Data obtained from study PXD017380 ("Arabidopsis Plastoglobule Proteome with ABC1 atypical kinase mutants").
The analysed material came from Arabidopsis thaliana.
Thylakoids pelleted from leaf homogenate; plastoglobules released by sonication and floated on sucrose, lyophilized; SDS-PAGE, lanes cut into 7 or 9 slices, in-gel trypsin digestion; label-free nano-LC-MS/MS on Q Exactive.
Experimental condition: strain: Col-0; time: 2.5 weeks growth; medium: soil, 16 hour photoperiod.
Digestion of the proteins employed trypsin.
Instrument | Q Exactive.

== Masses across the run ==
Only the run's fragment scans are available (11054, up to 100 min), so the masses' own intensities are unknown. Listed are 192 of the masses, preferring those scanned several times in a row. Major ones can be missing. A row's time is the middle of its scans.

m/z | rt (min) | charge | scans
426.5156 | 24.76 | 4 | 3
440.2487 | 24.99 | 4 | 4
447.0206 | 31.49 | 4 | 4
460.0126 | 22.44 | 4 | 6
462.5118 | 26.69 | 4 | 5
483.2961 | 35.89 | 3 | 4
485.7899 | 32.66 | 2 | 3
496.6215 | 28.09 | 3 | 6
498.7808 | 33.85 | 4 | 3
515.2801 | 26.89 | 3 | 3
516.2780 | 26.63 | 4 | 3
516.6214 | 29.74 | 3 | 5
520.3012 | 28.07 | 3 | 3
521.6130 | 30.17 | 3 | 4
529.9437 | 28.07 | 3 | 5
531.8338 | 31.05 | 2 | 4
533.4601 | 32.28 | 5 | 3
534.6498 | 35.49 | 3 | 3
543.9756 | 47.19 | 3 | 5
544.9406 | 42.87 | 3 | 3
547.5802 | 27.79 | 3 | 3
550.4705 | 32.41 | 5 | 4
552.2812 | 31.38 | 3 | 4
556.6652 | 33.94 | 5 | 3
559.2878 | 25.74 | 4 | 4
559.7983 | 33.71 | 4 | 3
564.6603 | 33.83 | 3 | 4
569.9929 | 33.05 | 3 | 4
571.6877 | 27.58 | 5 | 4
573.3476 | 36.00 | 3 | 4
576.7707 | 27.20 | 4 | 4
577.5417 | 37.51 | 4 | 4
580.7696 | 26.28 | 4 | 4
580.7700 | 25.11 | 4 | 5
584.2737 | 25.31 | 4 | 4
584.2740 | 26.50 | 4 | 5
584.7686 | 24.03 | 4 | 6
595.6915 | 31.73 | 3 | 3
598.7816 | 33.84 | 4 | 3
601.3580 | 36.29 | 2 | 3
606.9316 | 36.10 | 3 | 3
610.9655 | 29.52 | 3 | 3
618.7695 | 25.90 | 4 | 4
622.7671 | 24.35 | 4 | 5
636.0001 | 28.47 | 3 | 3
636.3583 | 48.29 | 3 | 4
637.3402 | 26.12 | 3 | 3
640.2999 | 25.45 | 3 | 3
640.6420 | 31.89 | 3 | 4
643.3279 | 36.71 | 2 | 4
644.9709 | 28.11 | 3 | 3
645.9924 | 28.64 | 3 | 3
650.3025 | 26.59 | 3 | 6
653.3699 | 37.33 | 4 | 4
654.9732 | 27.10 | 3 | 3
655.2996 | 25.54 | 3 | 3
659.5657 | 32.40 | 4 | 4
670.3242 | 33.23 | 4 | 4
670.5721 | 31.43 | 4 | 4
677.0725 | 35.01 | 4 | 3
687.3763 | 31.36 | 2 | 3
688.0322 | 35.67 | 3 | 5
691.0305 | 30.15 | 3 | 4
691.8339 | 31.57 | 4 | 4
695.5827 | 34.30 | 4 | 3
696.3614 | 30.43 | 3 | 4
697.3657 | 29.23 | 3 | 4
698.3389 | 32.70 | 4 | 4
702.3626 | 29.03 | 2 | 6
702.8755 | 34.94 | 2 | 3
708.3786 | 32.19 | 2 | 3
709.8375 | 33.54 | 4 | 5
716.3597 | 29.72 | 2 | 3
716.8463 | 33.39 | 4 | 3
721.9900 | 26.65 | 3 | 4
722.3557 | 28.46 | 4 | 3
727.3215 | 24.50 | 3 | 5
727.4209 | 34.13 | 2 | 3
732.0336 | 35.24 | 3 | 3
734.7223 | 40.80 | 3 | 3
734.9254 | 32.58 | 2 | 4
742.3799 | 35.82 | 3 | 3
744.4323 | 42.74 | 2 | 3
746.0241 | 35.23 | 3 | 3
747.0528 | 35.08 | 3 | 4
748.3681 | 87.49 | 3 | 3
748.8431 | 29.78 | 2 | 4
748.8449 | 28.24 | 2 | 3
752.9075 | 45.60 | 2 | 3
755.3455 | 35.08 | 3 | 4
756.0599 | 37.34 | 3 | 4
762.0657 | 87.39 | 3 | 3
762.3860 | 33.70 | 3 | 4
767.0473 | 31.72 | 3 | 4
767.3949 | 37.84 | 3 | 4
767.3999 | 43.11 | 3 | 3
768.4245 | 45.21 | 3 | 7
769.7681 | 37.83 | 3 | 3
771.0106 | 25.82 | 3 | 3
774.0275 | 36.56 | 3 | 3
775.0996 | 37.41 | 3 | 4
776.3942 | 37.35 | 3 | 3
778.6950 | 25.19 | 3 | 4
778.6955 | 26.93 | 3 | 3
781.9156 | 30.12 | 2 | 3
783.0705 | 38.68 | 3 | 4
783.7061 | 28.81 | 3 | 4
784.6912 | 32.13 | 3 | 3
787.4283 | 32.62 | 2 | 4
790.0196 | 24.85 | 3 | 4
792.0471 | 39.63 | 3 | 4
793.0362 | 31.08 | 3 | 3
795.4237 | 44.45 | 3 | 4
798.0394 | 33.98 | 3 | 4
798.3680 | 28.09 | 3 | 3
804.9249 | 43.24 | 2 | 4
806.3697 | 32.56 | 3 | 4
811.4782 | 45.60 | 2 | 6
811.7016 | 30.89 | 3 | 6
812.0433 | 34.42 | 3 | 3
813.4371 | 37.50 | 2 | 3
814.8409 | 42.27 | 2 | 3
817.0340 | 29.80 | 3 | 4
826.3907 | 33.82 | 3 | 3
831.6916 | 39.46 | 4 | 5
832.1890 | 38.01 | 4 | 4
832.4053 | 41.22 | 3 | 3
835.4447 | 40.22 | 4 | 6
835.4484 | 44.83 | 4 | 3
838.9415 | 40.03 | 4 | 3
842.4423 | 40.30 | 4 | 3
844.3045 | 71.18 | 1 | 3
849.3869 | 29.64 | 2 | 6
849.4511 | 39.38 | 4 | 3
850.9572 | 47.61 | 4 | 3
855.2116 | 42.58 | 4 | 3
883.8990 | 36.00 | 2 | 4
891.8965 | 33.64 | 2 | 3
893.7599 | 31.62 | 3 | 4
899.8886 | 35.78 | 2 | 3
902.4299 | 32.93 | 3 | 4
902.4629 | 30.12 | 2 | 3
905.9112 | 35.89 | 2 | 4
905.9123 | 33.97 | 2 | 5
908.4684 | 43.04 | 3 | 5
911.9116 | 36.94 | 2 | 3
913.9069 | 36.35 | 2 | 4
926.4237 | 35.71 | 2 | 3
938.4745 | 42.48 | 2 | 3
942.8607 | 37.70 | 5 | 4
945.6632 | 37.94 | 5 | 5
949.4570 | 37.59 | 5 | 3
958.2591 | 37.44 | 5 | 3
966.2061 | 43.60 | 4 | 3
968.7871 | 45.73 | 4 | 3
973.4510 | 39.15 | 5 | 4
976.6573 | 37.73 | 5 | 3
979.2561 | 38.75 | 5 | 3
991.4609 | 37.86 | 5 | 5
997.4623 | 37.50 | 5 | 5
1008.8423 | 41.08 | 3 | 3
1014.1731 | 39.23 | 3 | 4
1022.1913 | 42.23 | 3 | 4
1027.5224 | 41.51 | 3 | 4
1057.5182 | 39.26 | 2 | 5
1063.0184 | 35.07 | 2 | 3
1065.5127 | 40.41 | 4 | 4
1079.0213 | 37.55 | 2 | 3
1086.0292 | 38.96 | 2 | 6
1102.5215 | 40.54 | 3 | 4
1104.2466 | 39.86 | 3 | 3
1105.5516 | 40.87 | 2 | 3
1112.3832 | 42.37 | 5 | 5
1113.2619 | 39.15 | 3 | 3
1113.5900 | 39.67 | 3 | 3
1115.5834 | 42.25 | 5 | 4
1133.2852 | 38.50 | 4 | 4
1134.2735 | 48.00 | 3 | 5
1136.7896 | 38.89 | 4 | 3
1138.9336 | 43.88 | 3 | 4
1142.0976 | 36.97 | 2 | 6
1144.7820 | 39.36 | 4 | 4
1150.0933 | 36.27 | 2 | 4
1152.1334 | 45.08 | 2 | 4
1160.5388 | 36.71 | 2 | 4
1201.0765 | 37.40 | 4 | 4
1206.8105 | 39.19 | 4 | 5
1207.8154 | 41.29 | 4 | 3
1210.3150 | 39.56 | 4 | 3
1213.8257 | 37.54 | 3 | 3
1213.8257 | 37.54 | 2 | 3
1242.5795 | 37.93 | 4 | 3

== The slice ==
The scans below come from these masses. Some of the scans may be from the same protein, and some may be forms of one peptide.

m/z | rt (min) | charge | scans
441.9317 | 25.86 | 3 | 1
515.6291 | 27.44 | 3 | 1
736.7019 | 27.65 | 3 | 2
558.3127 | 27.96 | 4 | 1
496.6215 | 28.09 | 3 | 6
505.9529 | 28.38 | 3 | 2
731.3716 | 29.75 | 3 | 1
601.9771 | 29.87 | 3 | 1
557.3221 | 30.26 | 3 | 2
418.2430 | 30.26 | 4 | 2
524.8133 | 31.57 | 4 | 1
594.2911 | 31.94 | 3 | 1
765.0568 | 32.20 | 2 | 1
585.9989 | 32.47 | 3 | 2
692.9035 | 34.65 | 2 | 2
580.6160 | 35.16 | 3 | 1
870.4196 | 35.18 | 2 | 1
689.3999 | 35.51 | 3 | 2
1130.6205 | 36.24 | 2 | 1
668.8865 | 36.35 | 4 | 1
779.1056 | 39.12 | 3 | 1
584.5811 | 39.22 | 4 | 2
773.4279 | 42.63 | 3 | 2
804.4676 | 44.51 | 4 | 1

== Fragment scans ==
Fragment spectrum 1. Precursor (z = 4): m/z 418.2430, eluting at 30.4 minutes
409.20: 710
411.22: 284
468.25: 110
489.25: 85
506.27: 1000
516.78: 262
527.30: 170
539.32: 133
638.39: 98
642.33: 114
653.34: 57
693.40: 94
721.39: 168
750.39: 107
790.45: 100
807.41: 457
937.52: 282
Fragment matches:
| m/z | ion |
|---|---|
| 411.22 | PVVD internal |
| 468.25 | y8 2+ |
| 489.25 | y4-NH3 |
| 506.27 | y4 |
| 516.78 | y9 2+ |
| 527.30 | PKGPF internal |
| 638.39 | b6 |
| 653.34 | y5 |
| 750.39 | y6 |
| 807.41 | y7 |
Best match: VKPVVDPKGPFPFSR (90%)
Source protein: NADPH-dependent alkenal/one oxidoreductase, chloroplastic (AOR, Q9ZUC1)

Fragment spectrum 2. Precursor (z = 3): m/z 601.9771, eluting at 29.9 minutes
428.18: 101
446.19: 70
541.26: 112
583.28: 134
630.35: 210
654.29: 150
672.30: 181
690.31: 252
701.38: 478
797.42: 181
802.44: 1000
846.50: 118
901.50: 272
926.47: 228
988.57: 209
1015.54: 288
Fragment matches:
| m/z | ion |
|---|---|
| 630.35 | y6 |
| 672.30 | b8-H2O |
| 690.31 | b8 |
| 701.38 | y7 |
| 802.44 | y8 |
| 901.50 | y9 |
| 1015.54 | y10 |
Best match: SSQSASAAVNVTADASIPK (90%)
Source protein: NADPH-dependent alkenal/one oxidoreductase, chloroplastic (AOR, Q9ZUC1)

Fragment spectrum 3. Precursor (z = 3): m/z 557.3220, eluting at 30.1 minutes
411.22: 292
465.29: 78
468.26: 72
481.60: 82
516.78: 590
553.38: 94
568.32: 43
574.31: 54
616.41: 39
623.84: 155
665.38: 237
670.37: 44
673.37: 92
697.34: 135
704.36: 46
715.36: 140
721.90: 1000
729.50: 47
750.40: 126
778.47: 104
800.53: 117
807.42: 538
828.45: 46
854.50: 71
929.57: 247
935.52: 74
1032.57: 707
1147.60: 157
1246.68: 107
The same neutral mass as scan 1, at another charge and at about the same time. Shared peaks include that scan's y6, y7, y8 2+ and y9 2+.
Fragment matches:
| m/z | ion |
|---|---|
| 468.26 | y8 2+ |
| 481.60 | y13 3+ |
| 516.78 | y9 2+ |
| 574.31 | y10 2+ |
| 623.84 | y11 2+ |
| 673.37 | y12 2+ |
| 721.90 | y13 2+ |
| 750.40 | y6 |
| 807.42 | y7 |
| 935.52 | y8 |
| 1032.57 | y9 |
| 1147.60 | y10 |
| 1246.68 | y11 |
Best match: VKPVVDPKGPFPFSR (99%)
Source protein: NADPH-dependent alkenal/one oxidoreductase, chloroplastic (AOR, Q9ZUC1)

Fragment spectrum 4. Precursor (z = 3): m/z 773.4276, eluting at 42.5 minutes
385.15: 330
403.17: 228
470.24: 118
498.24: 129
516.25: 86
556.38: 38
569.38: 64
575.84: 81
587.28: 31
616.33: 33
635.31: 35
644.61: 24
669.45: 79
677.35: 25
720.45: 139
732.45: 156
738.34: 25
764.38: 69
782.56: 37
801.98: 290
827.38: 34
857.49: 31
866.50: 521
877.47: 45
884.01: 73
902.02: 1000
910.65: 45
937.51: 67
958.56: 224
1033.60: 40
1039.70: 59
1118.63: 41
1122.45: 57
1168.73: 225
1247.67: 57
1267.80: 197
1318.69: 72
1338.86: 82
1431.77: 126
Fragment matches:
| m/z | ion |
|---|---|
| 385.15 | b4-H2O |
| 403.17 | b4 |
| 498.24 | b5-H2O |
| 516.25 | b5 |
| 556.38 | y5 |
| 587.28 | b6 |
| 720.45 | y13 2+ |
| 782.56 | y7 |
| 801.98 | y14 2+ |
| 857.49 | y15-H2O 2+ |
| 866.50 | y15 2+ |
| 902.02 | y16 2+ |
| 910.65 | y8 |
| 958.56 | y17 2+ |
| 1039.70 | y9 |
| 1168.73 | y10 |
| 1267.80 | y11 |
| 1338.86 | y12 |
Best match: (-17.03)-QFGSLAEYTAVEEKLLALKPK (99%)
Source protein: NADPH-dependent alkenal/one oxidoreductase, chloroplastic (AOR, Q9ZUC1)

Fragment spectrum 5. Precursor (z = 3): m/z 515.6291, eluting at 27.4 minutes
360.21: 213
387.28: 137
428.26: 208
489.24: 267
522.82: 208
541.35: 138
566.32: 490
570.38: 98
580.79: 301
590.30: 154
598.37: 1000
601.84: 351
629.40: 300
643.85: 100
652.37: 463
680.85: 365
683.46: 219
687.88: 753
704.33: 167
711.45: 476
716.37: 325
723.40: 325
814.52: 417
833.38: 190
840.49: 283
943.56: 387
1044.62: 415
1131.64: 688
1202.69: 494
Fragment matches:
| m/z | ion |
|---|---|
| 522.82 | y8 2+ |
| 566.32 | y9 2+ |
| 601.84 | y10 2+ |
| 629.40 | y5 |
| 643.85 | y11-NH3 2+ |
| 652.37 | y11 2+ |
| 687.88 | y12 2+ |
| 723.40 | y13 2+ |
| 814.52 | y6 |
| 943.56 | y7 |
| 1044.62 | y8 |
| 1131.64 | y9 |
| 1202.69 | y10 |
Best match: VAATASTEK(+57.02)LELVR (90%)
Source protein: NADPH-dependent alkenal/one oxidoreductase, chloroplastic (AOR, Q9ZUC1)

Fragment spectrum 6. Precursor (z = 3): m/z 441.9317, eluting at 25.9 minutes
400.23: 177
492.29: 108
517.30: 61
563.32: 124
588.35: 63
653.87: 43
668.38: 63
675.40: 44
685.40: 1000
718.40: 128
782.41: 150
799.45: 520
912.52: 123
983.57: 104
Fragment matches:
| m/z | ion |
|---|---|
| 400.23 | y7 2+ |
| 492.29 | y9 2+ |
| 563.32 | y11 2+ |
| 588.35 | y5 |
| 668.38 | y6-NH3 |
| 685.40 | y6 |
| 782.41 | y7-NH3 |
| 799.45 | y7 |
| 912.52 | y8 |
| 983.57 | y9 |
Best match: VVAAALNPVDAKR (99%)
Source protein: NADPH-dependent alkenal/one oxidoreductase, chloroplastic (AOR, Q9ZUC1)

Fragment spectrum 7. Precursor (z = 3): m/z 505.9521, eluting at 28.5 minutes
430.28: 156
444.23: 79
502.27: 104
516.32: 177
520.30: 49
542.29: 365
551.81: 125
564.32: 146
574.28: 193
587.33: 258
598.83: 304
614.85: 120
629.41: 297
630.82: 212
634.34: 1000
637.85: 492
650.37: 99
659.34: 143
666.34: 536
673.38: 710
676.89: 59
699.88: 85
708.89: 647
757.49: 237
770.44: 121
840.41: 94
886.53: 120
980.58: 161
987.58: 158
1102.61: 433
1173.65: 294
Against scan 5, the neutral mass is about 29.03 Da lighter. Shifted by that mass, divided by the ion's charge: scan 5's y9 to 1102.61, y9 2+ to 551.81, y10 to 1173.65, y10 2+ to 587.33, y11 2+ to 637.85.
Fragment matches:
| m/z | ion |
|---|---|
| 444.23 | b9 2+ |
| 516.32 | y4 |
| 551.81 | y9 2+ |
| 587.33 | y10 2+ |
| 637.85 | y11 2+ |
| 673.38 | y12 2+ |
| 699.88 | y13-H2O 2+ |
| 708.89 | y13 2+ |
| 757.49 | y6 |
| 886.53 | y7 |
| 987.58 | y8 |
| 1102.61 | y9 |
| 1173.65 | y10 |
Best match: VAATAS(+27.99)TEKLELVR (85%)
Source protein: NADPH-dependent alkenal/one oxidoreductase, chloroplastic (AOR, Q9ZUC1)

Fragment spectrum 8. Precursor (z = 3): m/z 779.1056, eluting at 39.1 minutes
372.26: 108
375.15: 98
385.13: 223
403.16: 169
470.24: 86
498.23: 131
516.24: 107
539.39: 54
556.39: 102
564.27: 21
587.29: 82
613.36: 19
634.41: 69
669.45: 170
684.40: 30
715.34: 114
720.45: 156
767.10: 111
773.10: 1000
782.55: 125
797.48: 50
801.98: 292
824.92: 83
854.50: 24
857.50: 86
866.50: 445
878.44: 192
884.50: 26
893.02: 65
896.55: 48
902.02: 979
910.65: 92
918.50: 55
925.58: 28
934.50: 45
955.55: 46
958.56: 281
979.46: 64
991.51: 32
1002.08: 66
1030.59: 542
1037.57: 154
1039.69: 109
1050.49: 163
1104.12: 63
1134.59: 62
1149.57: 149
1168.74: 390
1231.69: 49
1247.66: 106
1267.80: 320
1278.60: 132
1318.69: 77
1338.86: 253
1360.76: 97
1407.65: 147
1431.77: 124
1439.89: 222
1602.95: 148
Against scan 4, the neutral mass is about 17.03 Da heavier. The peaks in common include that scan's y10, y11, y12, y13 2+, y14 2+, y15 2+, y16 2+ and y17 2+.
Fragment matches:
| m/z | ion |
|---|---|
| 372.26 | y3 |
| 403.16 | b4-NH3 |
| 516.24 | b5-NH3 |
| 556.39 | y5 |
| 587.29 | b6-NH3 |
| 634.41 | y11 2+ |
| 715.34 | b7-H2O |
| 720.45 | y13 2+ |
| 773.10 | parent-H2O 3+ |
| 782.55 | y7 |
| 801.98 | y14 2+ |
| 824.92 | b15-H2O 2+ |
| 857.50 | y15-H2O 2+ |
| 866.50 | y15 2+ |
| 893.02 | y16-H2O 2+ |
| 902.02 | y16 2+ |
| 910.65 | y8 |
| 958.56 | y17 2+ |
| 979.46 | b9-H2O |
| 1002.08 | y18 2+ |
| 1030.59 | y19 2+ |
| 1037.57 | b19-H2O 2+ |
| 1039.69 | y9 |
| 1050.49 | b10-H2O |
| 1104.12 | y20 2+ |
| 1149.57 | b11-H2O |
| 1168.74 | y10 |
| 1267.80 | y11 |
| 1278.60 | b12-H2O |
| 1338.86 | y12 |
| 1407.65 | b13-H2O |
| 1439.89 | y13 |
| 1602.95 | y14 |
Best match: QFGSLAEYTAVEEKLLALKPK (99%)
Source protein: NADPH-dependent alkenal/one oxidoreductase, chloroplastic (AOR, Q9ZUC1)

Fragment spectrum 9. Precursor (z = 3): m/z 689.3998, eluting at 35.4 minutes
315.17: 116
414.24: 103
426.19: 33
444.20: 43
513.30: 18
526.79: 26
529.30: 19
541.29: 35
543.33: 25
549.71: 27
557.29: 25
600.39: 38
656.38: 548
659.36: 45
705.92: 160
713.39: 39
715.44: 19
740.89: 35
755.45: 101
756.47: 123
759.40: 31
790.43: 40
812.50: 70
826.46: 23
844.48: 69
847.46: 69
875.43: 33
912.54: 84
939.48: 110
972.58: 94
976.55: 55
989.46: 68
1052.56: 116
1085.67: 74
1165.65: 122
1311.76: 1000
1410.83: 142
Fragment matches:
| m/z | ion |
|---|---|
| 315.17 | SNI internal |
| 414.24 | SNIV internal |
| 426.19 | b4-H2O |
| 444.20 | b4 |
| 529.30 | a5 |
| 543.33 | y9 2+ |
| 557.29 | b5 |
| 656.38 | y11 2+ |
| 705.92 | y12 2+ |
| 715.44 | y6 |
| 755.45 | y13 2+ |
| 826.46 | y7-H2O |
| 844.48 | y7 |
| 847.46 | b15 2+ |
| 912.54 | y16 2+ |
| 972.58 | y8 |
| 1085.67 | y9 |
| 1311.76 | y11 |
| 1410.83 | y12 |
Best match: LESNIVVPEIKEDQVLIK (99%)
Source protein: NADPH-dependent alkenal/one oxidoreductase, chloroplastic (AOR, Q9ZUC1)

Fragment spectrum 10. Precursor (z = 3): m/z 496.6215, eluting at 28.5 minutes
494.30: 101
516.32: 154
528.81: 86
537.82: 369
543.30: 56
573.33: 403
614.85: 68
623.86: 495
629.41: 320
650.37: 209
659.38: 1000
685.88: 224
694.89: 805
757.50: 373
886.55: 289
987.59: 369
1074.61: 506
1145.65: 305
Compared with scan 5, this peptide measures about 57.02 Da lighter. Recurring here: scan 5's y5. Moved by the same mass, divided by the ion's charge: that scan's y6 to 757.50, y7 to 886.55, y8 to 987.59, y8 2+ to 494.30, y9 to 1074.61.
Fragment matches:
| m/z | ion |
|---|---|
| 494.30 | y8 2+ |
| 516.32 | y4 |
| 528.81 | y9-H2O 2+ |
| 537.82 | y9 2+ |
| 573.33 | y10 2+ |
| 614.85 | y11-H2O 2+ |
| 623.86 | y11 2+ |
| 629.41 | y5 |
| 650.37 | y12-H2O 2+ |
| 659.38 | y12 2+ |
| 685.88 | y13-H2O 2+ |
| 694.89 | y13 2+ |
| 757.50 | y6 |
| 886.55 | y7 |
| 987.59 | y8 |
| 1074.61 | y9 |
| 1145.65 | y10 |
Best match: VAATASTEKLELVR (99%)
Source protein: NADPH-dependent alkenal/one oxidoreductase, chloroplastic (AOR, Q9ZUC1)

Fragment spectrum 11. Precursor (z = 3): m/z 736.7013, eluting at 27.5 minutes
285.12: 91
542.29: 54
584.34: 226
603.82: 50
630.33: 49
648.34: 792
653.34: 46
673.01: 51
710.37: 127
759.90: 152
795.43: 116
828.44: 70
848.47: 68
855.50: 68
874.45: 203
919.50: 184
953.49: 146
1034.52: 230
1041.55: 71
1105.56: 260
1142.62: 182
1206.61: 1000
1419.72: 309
Against scan 2, this peptide measures about 404.17 Da heavier. Shifted by that mass: that scan's y6 to 1034.52 (y9 here), y7 to 1105.56 (y10 here), y8 to 1206.61 (y11 here), y10 to 1419.72 (y13 here).
Fragment matches:
| m/z | ion |
|---|---|
| 285.12 | b3-H2O |
| 584.34 | y5-CH4SO |
| 603.82 | y11 2+ |
| 630.33 | y5-H2O |
| 648.34 | y5 |
| 653.34 | y12 2+ |
| 710.37 | y13 2+ |
| 759.90 | y14 2+ |
| 795.43 | y15 2+ |
| 848.47 | y7 |
| 855.50 | y8-CH4SO |
| 874.45 | y17 2+ |
| 919.50 | y8 |
| 953.49 | y19 2+ |
| 1034.52 | y9 |
| 1105.56 | y10 |
| 1142.62 | y11-CH4SO |
| 1206.61 | y11 |
| 1419.72 | y13 |
Best match: SSQSASAAVNVTADASIPKEM(+15.99)K (85%); else SSQSASAAVNVTADASIP(+15.99)KEMK (15%)
Same sequence; the site is what is uncertain.
Source protein: NADPH-dependent alkenal/one oxidoreductase, chloroplastic (AOR, Q9ZUC1)

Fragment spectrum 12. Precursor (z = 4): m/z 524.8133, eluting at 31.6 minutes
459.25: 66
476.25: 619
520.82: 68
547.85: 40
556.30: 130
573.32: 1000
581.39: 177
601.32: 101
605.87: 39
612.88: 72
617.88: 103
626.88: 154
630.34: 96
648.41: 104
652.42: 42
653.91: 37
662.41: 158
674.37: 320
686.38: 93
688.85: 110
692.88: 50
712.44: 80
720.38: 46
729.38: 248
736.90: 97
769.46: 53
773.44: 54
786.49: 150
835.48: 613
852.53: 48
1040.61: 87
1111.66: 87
Fragment matches:
| m/z | ion |
|---|---|
| 547.85 | b11 2+ |
| 556.30 | y5-NH3 |
| 573.32 | y5 |
| 617.88 | b13-H2O 2+ |
| 626.88 | b13 2+ |
| 662.41 | b14 2+ |
| 674.37 | y6 |
| 712.44 | b7 |
| 773.44 | y7 |
Best match: VIKEGGKVVALTGAVTPPGFR (90%)
Source protein: NADPH-dependent alkenal/one oxidoreductase, chloroplastic (AOR, Q9ZUC1)

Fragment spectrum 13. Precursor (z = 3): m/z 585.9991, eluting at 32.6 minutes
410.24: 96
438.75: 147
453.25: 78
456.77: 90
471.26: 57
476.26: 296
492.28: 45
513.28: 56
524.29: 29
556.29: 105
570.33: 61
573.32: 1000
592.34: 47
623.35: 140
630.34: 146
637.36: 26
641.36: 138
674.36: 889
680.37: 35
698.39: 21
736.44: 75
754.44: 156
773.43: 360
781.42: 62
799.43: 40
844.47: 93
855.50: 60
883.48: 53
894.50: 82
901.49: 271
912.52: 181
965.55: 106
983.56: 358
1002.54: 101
Against scan 12, the neutral mass is about 340.25 Da lighter. Shared peaks include scan 12's y5, y6 and y7. Shifted by that mass, divided by the ion's charge: that scan's b13 2+ to 456.77 (b10 2+ here), b14 2+ to 492.28 (b11 2+ here).
Fragment matches:
| m/z | ion |
|---|---|
| 453.25 | b5-H2O |
| 456.77 | b10 2+ |
| 471.26 | b5 |
| 476.26 | y4 |
| 492.28 | b11 2+ |
| 556.29 | y5-NH3 |
| 570.33 | b6 |
| 573.32 | y5 |
| 592.34 | b13 2+ |
| 623.35 | b7-H2O |
| 641.36 | b7 |
| 674.36 | y6 |
| 736.44 | b8-H2O |
| 754.44 | b8 |
| 773.43 | y7 |
| 844.47 | y8 |
| 855.50 | b9 |
| 883.48 | y9-H2O |
| 894.50 | b10-H2O |
| 901.49 | y9 |
| 912.52 | b10 |
| 965.55 | b11-H2O |
| 983.56 | b11 |
| 1002.54 | y10 |
Best match: EGGKVVALTGAVTPPGFR (99%)
Source protein: NADPH-dependent alkenal/one oxidoreductase, chloroplastic (AOR, Q9ZUC1)

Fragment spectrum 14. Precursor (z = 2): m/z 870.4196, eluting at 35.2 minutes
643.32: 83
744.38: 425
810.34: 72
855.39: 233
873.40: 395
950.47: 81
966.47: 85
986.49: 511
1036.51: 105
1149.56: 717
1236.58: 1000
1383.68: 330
Fragment matches:
| m/z | ion |
|---|---|
| 643.32 | y6 |
| 744.38 | y7 |
| 855.39 | y8-H2O |
| 873.40 | y8 |
| 986.49 | y9 |
| 1149.56 | y10 |
| 1236.58 | y11 |
Best match: VADAFSYLETNH(+15.99)ATGK (35%)
Source protein: NADPH-dependent alkenal/one oxidoreductase, chloroplastic (AOR, Q9ZUC1), if the peptide is right

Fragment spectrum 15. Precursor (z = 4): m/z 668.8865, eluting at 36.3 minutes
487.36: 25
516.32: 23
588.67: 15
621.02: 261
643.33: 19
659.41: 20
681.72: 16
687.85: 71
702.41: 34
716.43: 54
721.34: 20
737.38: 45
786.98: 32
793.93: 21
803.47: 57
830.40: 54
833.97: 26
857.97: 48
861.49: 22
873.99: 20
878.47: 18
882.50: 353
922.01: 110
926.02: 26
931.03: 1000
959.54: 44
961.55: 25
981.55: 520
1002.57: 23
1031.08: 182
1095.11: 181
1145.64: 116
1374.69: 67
Fragment matches:
| m/z | ion |
|---|---|
| 487.36 | y4 |
| 588.67 | y16 3+ |
| 621.02 | y17 3+ |
| 659.41 | y6 |
| 833.97 | y15 2+ |
| 873.99 | y16-NH3 2+ |
| 882.50 | y16 2+ |
| 931.03 | y17 2+ |
| 981.55 | y18 2+ |
| 1031.08 | y19 2+ |
| 1095.11 | y21 2+ |
| 1145.64 | y22 2+ |
Best match: VVALTGAVTPPGFRFVVTSNGDVLKK (90%)
Source protein: NADPH-dependent alkenal/one oxidoreductase, chloroplastic (AOR, Q9ZUC1)

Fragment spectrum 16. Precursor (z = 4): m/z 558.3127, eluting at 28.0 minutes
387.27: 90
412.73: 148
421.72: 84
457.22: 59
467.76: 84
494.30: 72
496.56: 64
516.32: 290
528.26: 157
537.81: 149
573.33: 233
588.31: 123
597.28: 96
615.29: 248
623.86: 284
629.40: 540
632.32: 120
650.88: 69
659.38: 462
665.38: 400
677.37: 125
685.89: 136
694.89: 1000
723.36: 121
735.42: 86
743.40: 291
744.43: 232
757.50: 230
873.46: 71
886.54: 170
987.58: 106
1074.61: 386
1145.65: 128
Against scan 10, the neutral mass is about 742.38 Da heavier. The peaks in common include that scan's y8 2+, y9, y9 2+, y10, y10 2+, y11 2+, y12 2+ and y13 2+.
Fragment matches:
| m/z | ion |
|---|---|
| 387.27 | y3 |
| 412.73 | b8-H2O 2+ |
| 421.72 | b8 2+ |
| 457.22 | b4 |
| 494.30 | y8 2+ |
| 516.32 | y4 |
| 528.26 | b5 |
| 537.81 | y9 2+ |
| 573.33 | y10 2+ |
| 597.28 | b6-H2O |
| 615.29 | b6 |
| 623.86 | y11 2+ |
| 629.40 | y5 |
| 659.38 | y12 2+ |
| 665.38 | y19 3+ |
| 685.89 | y13-H2O 2+ |
| 694.89 | y13 2+ |
| 735.42 | y14-H2O 2+ |
| 744.43 | y14 2+ |
| 757.50 | y6 |
| 886.54 | y7 |
| 987.58 | y8 |
| 1074.61 | y9 |
| 1145.65 | y10 |
Best match: HVYGASKVAATASTEKLELVR (99%)
Source protein: NADPH-dependent alkenal/one oxidoreductase, chloroplastic (AOR, Q9ZUC1)

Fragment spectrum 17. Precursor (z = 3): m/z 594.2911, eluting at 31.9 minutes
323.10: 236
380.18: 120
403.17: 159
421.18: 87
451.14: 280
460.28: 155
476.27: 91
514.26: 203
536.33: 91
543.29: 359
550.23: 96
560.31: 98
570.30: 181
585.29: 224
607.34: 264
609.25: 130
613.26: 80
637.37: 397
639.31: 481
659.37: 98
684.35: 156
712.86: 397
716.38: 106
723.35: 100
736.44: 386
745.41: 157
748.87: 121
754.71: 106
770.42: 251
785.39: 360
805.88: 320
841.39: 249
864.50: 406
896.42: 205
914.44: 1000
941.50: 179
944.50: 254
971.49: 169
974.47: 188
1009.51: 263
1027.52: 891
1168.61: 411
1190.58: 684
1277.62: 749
Fragment matches:
| m/z | ion |
|---|---|
| 514.26 | y9 2+ |
| 570.30 | y5 |
| 639.31 | y11 2+ |
| 684.35 | y6 |
| 785.39 | y7 |
| 805.88 | y14 2+ |
| 841.39 | y15 2+ |
| 896.42 | y8-H2O |
| 914.44 | y8 |
| 1009.51 | y9-H2O |
| 1027.52 | y9 |
| 1190.58 | y10 |
| 1277.62 | y11 |
Best match: VADAFSYLETNH(+57.02)ATGK (65%); else VADAFSYLETNHATGK(+57.02) (5%)
Same sequence; the site is what is uncertain.
Source protein: NADPH-dependent alkenal/one oxidoreductase, chloroplastic (AOR, Q9ZUC1), if the peptide is right

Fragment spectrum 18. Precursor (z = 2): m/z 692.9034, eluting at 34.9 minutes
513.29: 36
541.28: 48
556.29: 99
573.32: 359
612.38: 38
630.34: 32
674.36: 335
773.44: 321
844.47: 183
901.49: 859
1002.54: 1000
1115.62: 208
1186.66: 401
Compared with scan 13, this peptide measures about 371.18 Da lighter. Shared peaks include that scan's y5, y6, y7, y8, y9 and y10. Moved by the same mass: scan 13's b11 to 612.38 (b7 here).
Fragment matches:
| m/z | ion |
|---|---|
| 556.29 | y5-NH3 |
| 573.32 | y5 |
| 612.38 | b7 |
| 674.36 | y6 |
| 773.44 | y7 |
| 844.47 | y8 |
| 901.49 | y9 |
| 1002.54 | y10 |
| 1115.62 | y11 |
| 1186.66 | y12 |
Best match: VVALTGAVTPPGFR (99%)
Source protein: NADPH-dependent alkenal/one oxidoreductase, chloroplastic (AOR, Q9ZUC1)

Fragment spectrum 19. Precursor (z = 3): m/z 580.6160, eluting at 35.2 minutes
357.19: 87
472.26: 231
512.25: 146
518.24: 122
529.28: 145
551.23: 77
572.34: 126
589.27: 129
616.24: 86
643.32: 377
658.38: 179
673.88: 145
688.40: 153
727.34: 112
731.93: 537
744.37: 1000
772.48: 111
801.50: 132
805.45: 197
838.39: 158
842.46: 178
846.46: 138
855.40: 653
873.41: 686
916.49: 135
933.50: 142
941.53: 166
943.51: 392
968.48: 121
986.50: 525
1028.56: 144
Fragment matches:
| m/z | ion |
|---|---|
| 357.19 | b4 |
| 512.25 | y5-NH3 |
| 529.28 | y5 |
| 643.32 | y6 |
| 727.34 | y7-NH3 |
| 744.37 | y7 |
| 855.40 | y8-H2O |
| 873.41 | y8 |
| 968.48 | y9-H2O |
| 986.50 | y9 |
Best match: VADAFSYLETNH(+15.99)ATGK (35%)
Source protein: NADPH-dependent alkenal/one oxidoreductase, chloroplastic (AOR, Q9ZUC1), if the peptide is right

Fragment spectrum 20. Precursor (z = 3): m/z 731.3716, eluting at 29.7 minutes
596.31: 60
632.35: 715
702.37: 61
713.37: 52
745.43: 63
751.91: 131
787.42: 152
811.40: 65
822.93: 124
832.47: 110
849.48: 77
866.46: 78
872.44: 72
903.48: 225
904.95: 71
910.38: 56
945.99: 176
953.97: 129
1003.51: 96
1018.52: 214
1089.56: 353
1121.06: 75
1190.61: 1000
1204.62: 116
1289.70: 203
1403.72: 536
Relative to scan 11, this peptide measures about 15.99 Da lighter. Moved by the same mass: scan 11's y5 to 632.35, y7 to 832.47, y9 to 1018.52, y10 to 1089.56, y11 to 1190.61.
Fragment matches:
| m/z | ion |
|---|---|
| 632.35 | y5 |
| 702.37 | y13 2+ |
| 745.43 | y6 |
| 751.91 | y14 2+ |
| 787.42 | y15 2+ |
| 822.93 | y16 2+ |
| 832.47 | y7 |
| 866.46 | y17 2+ |
| 1018.52 | y9 |
| 1089.56 | y10 |
| 1190.61 | y11 |
| 1289.70 | y12 |
| 1403.72 | y13 |
Best match: SSQSASAAVNVTADASIPKEMK (99%)
Source protein: NADPH-dependent alkenal/one oxidoreductase, chloroplastic (AOR, Q9ZUC1)

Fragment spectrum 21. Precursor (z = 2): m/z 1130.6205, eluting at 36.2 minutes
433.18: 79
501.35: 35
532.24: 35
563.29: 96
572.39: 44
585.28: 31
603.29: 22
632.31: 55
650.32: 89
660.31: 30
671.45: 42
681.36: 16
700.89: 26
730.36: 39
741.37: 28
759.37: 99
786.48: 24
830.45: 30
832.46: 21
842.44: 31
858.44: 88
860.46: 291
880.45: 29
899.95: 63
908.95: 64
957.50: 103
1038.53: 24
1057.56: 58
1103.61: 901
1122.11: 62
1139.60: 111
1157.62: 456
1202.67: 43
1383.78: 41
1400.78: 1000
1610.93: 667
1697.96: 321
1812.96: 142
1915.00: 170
Fragment matches:
| m/z | ion |
|---|---|
| 501.35 | y5 |
| 532.24 | PGYDV internal |
| 563.29 | b5 |
| 572.39 | y6 |
| 632.31 | b6-H2O |
| 650.32 | b6 |
| 671.45 | y7 |
| 700.89 | y14 2+ |
| 786.48 | y8 |
| 832.46 | a8 |
| 842.44 | b8-H2O |
| 860.46 | b8 |
| 880.45 | b17 2+ |
| 899.95 | b18-H2O 2+ |
| 908.95 | b18 2+ |
| 957.50 | b9 |
| 1057.56 | b21 2+ |
| 1103.61 | y11 |
| 1122.11 | parent-NH3 2+ |
| 1139.60 | b11-H2O |
| 1157.62 | b11 |
| 1202.67 | y12 |
| 1383.78 | y14-NH3 |
| 1400.78 | y14 |
| 1610.93 | y16 |
| 1697.96 | y17 |
| 1812.96 | y18 |
Best match: FKATDSPLPTVPGYDVAGVVVK (99%)
Source protein: NADPH-dependent alkenal/one oxidoreductase, chloroplastic (AOR, Q9ZUC1)

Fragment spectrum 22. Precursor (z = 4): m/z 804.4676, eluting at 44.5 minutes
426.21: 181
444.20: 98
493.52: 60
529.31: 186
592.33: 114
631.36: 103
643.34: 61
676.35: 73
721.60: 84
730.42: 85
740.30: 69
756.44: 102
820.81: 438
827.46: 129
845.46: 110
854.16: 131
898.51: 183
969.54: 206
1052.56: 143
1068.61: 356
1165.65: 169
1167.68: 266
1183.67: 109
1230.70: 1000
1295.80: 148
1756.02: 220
Fragment matches:
| m/z | ion |
|---|---|
| 426.21 | b4-H2O |
| 444.20 | b4 |
| 529.31 | y5 |
| 643.34 | y6 |
| 756.44 | y7 |
| 820.81 | y23 3+ |
| 827.46 | y8 |
| 898.51 | y9 |
| 969.54 | y10 |
| 1068.61 | y11 |
| 1167.68 | y12 |
| 1230.70 | y23 2+ |
Best match: LESNIVVPEIKEDQVLIKVVAAALNPVDAK (90%)
Source protein: NADPH-dependent alkenal/one oxidoreductase, chloroplastic (AOR, Q9ZUC1)

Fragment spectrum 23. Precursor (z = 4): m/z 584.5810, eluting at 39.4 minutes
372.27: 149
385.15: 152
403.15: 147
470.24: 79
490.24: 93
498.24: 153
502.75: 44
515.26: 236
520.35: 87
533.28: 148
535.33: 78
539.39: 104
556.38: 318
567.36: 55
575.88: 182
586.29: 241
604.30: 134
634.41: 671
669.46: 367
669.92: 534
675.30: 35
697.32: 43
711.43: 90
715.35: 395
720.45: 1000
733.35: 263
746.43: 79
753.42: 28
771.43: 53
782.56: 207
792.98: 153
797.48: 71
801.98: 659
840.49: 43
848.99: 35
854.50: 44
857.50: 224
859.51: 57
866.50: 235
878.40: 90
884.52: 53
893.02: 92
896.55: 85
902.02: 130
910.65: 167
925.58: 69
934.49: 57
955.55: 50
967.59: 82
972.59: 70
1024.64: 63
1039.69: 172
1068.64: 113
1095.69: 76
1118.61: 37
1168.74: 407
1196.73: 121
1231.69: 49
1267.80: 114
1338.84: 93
Same neutral mass as scan 8, at another charge and at about the same time. Shared peaks include scan 8's y10, y11, y11 2+, y12, y13 2+, y14 2+, y15 2+ and y16 2+.
Fragment matches:
| m/z | ion |
|---|---|
| 372.27 | y3 |
| 515.26 | b5-H2O |
| 520.35 | y9 2+ |
| 533.28 | b5 |
| 556.38 | y5 |
| 575.88 | y10-H2O 2+ |
| 604.30 | b6 |
| 634.41 | y11 2+ |
| 669.92 | y12 2+ |
| 711.43 | y13-H2O 2+ |
| 715.35 | b7-H2O |
| 720.45 | y13 2+ |
| 733.35 | b7 |
| 782.56 | y7 |
| 792.98 | y14-H2O 2+ |
| 801.98 | y14 2+ |
| 857.50 | y15-H2O 2+ |
| 866.50 | y15 2+ |
| 878.40 | b8-H2O |
| 893.02 | y16-H2O 2+ |
| 902.02 | y16 2+ |
| 910.65 | y8 |
| 1039.69 | y9 |
| 1168.74 | y10 |
| 1267.80 | y11 |
| 1338.84 | y12 |
Best match: QFGSLAEYTAVEEKLLALKPK (99%)
Source protein: NADPH-dependent alkenal/one oxidoreductase, chloroplastic (AOR, Q9ZUC1)

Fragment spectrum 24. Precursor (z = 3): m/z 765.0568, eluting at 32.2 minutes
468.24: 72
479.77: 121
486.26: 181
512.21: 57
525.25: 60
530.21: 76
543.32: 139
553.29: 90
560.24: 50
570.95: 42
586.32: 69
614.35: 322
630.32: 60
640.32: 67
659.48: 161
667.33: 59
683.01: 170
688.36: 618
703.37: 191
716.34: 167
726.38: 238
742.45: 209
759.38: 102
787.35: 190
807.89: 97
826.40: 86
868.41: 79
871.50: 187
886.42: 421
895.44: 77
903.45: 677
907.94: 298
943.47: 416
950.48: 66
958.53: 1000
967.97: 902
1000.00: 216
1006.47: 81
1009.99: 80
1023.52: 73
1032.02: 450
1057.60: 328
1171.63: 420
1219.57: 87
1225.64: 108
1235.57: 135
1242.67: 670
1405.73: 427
Fragment matches:
| m/z | ion |
|---|---|
| 468.24 | b4-H2O |
| 479.77 | y9 2+ |
| 486.26 | b4 |
| 525.25 | b9 2+ |
| 543.32 | y5 |
| 586.32 | y11 2+ |
| 614.35 | y6 |
| 703.37 | y13 2+ |
| 742.45 | y7 |
| 787.35 | b7 |
| 868.41 | b8-H2O |
| 871.50 | y8 |
| 886.42 | b8 |
| 903.45 | y17 2+ |
| 958.53 | y9 |
| 967.97 | y18 2+ |
| 1023.52 | y19-NH3 2+ |
| 1032.02 | y19 2+ |
| 1057.60 | y10 |
| 1171.63 | y11 |
| 1225.64 | y12-NH3 |
| 1242.67 | y12 |
| 1405.73 | y13 |
Best match: DLKEGDEVYANVSEKALEGPK via the M+2 peak (99%)
Source protein: NADPH-dependent alkenal/one oxidoreductase, chloroplastic (AOR, Q9ZUC1)

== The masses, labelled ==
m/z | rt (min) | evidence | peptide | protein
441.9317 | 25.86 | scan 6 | VVAAALNPVDAKR | AOR
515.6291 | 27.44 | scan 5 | VAATASTEK(+57.02)LELVR | AOR
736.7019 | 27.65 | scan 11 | SSQSASAAVNVTADASIPKEM(+15.99)K (site uncertain) | AOR
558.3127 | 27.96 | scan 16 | HVYGASKVAATASTEKLELVR | AOR
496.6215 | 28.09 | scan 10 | VAATASTEKLELVR | AOR
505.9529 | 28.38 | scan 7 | VAATAS(+27.99)TEKLELVR | AOR
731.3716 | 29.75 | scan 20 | SSQSASAAVNVTADASIPKEMK | AOR
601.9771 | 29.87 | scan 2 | SSQSASAAVNVTADASIPK | AOR
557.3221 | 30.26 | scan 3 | VKPVVDPKGPFPFSR | AOR
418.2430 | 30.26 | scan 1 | VKPVVDPKGPFPFSR | AOR
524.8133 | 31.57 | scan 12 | VIKEGGKVVALTGAVTPPGFR | AOR
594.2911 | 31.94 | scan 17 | VADAFSYLETNH(+57.02)ATGK (uncertain) | AOR, if the peptide is right
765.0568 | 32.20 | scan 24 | DLKEGDEVYANVSEKALEGPK via the M+2 peak | AOR
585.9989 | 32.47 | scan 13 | EGGKVVALTGAVTPPGFR | AOR
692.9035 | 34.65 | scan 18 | VVALTGAVTPPGFR | AOR
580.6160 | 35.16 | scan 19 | VADAFSYLETNH(+15.99)ATGK (only a guess) | AOR, if the peptide is right
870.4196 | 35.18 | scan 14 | VADAFSYLETNH(+15.99)ATGK (only a guess) | AOR, if the peptide is right
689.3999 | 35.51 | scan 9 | LESNIVVPEIKEDQVLIK | AOR
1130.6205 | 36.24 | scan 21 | FKATDSPLPTVPGYDVAGVVVK | AOR
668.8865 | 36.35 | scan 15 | VVALTGAVTPPGFRFVVTSNGDVLKK | AOR
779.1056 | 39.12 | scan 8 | QFGSLAEYTAVEEKLLALKPK | AOR
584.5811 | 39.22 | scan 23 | QFGSLAEYTAVEEKLLALKPK | AOR
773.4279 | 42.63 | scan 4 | (-17.03)-QFGSLAEYTAVEEKLLALKPK | AOR
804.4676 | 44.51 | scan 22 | LESNIVVPEIKEDQVLIKVVAAALNPVDAK | AOR

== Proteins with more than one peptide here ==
- Scans 1, 2, 3, 4, 5, 6, 7, 8, 9, 10, 11, 12, 13, 15, 16, 18, 20, 21, 22, 23 and 24: 15 peptides of NADPH-dependent alkenal/one oxidoreductase, chloroplastic (AOR, Q9ZUC1). These scans cover residues 58-79, 94-124, 129-150, 157-198, 249-269, 307-339 and 349-363 of its 386 residues. Scans 14, 17 and 19 may belong here too.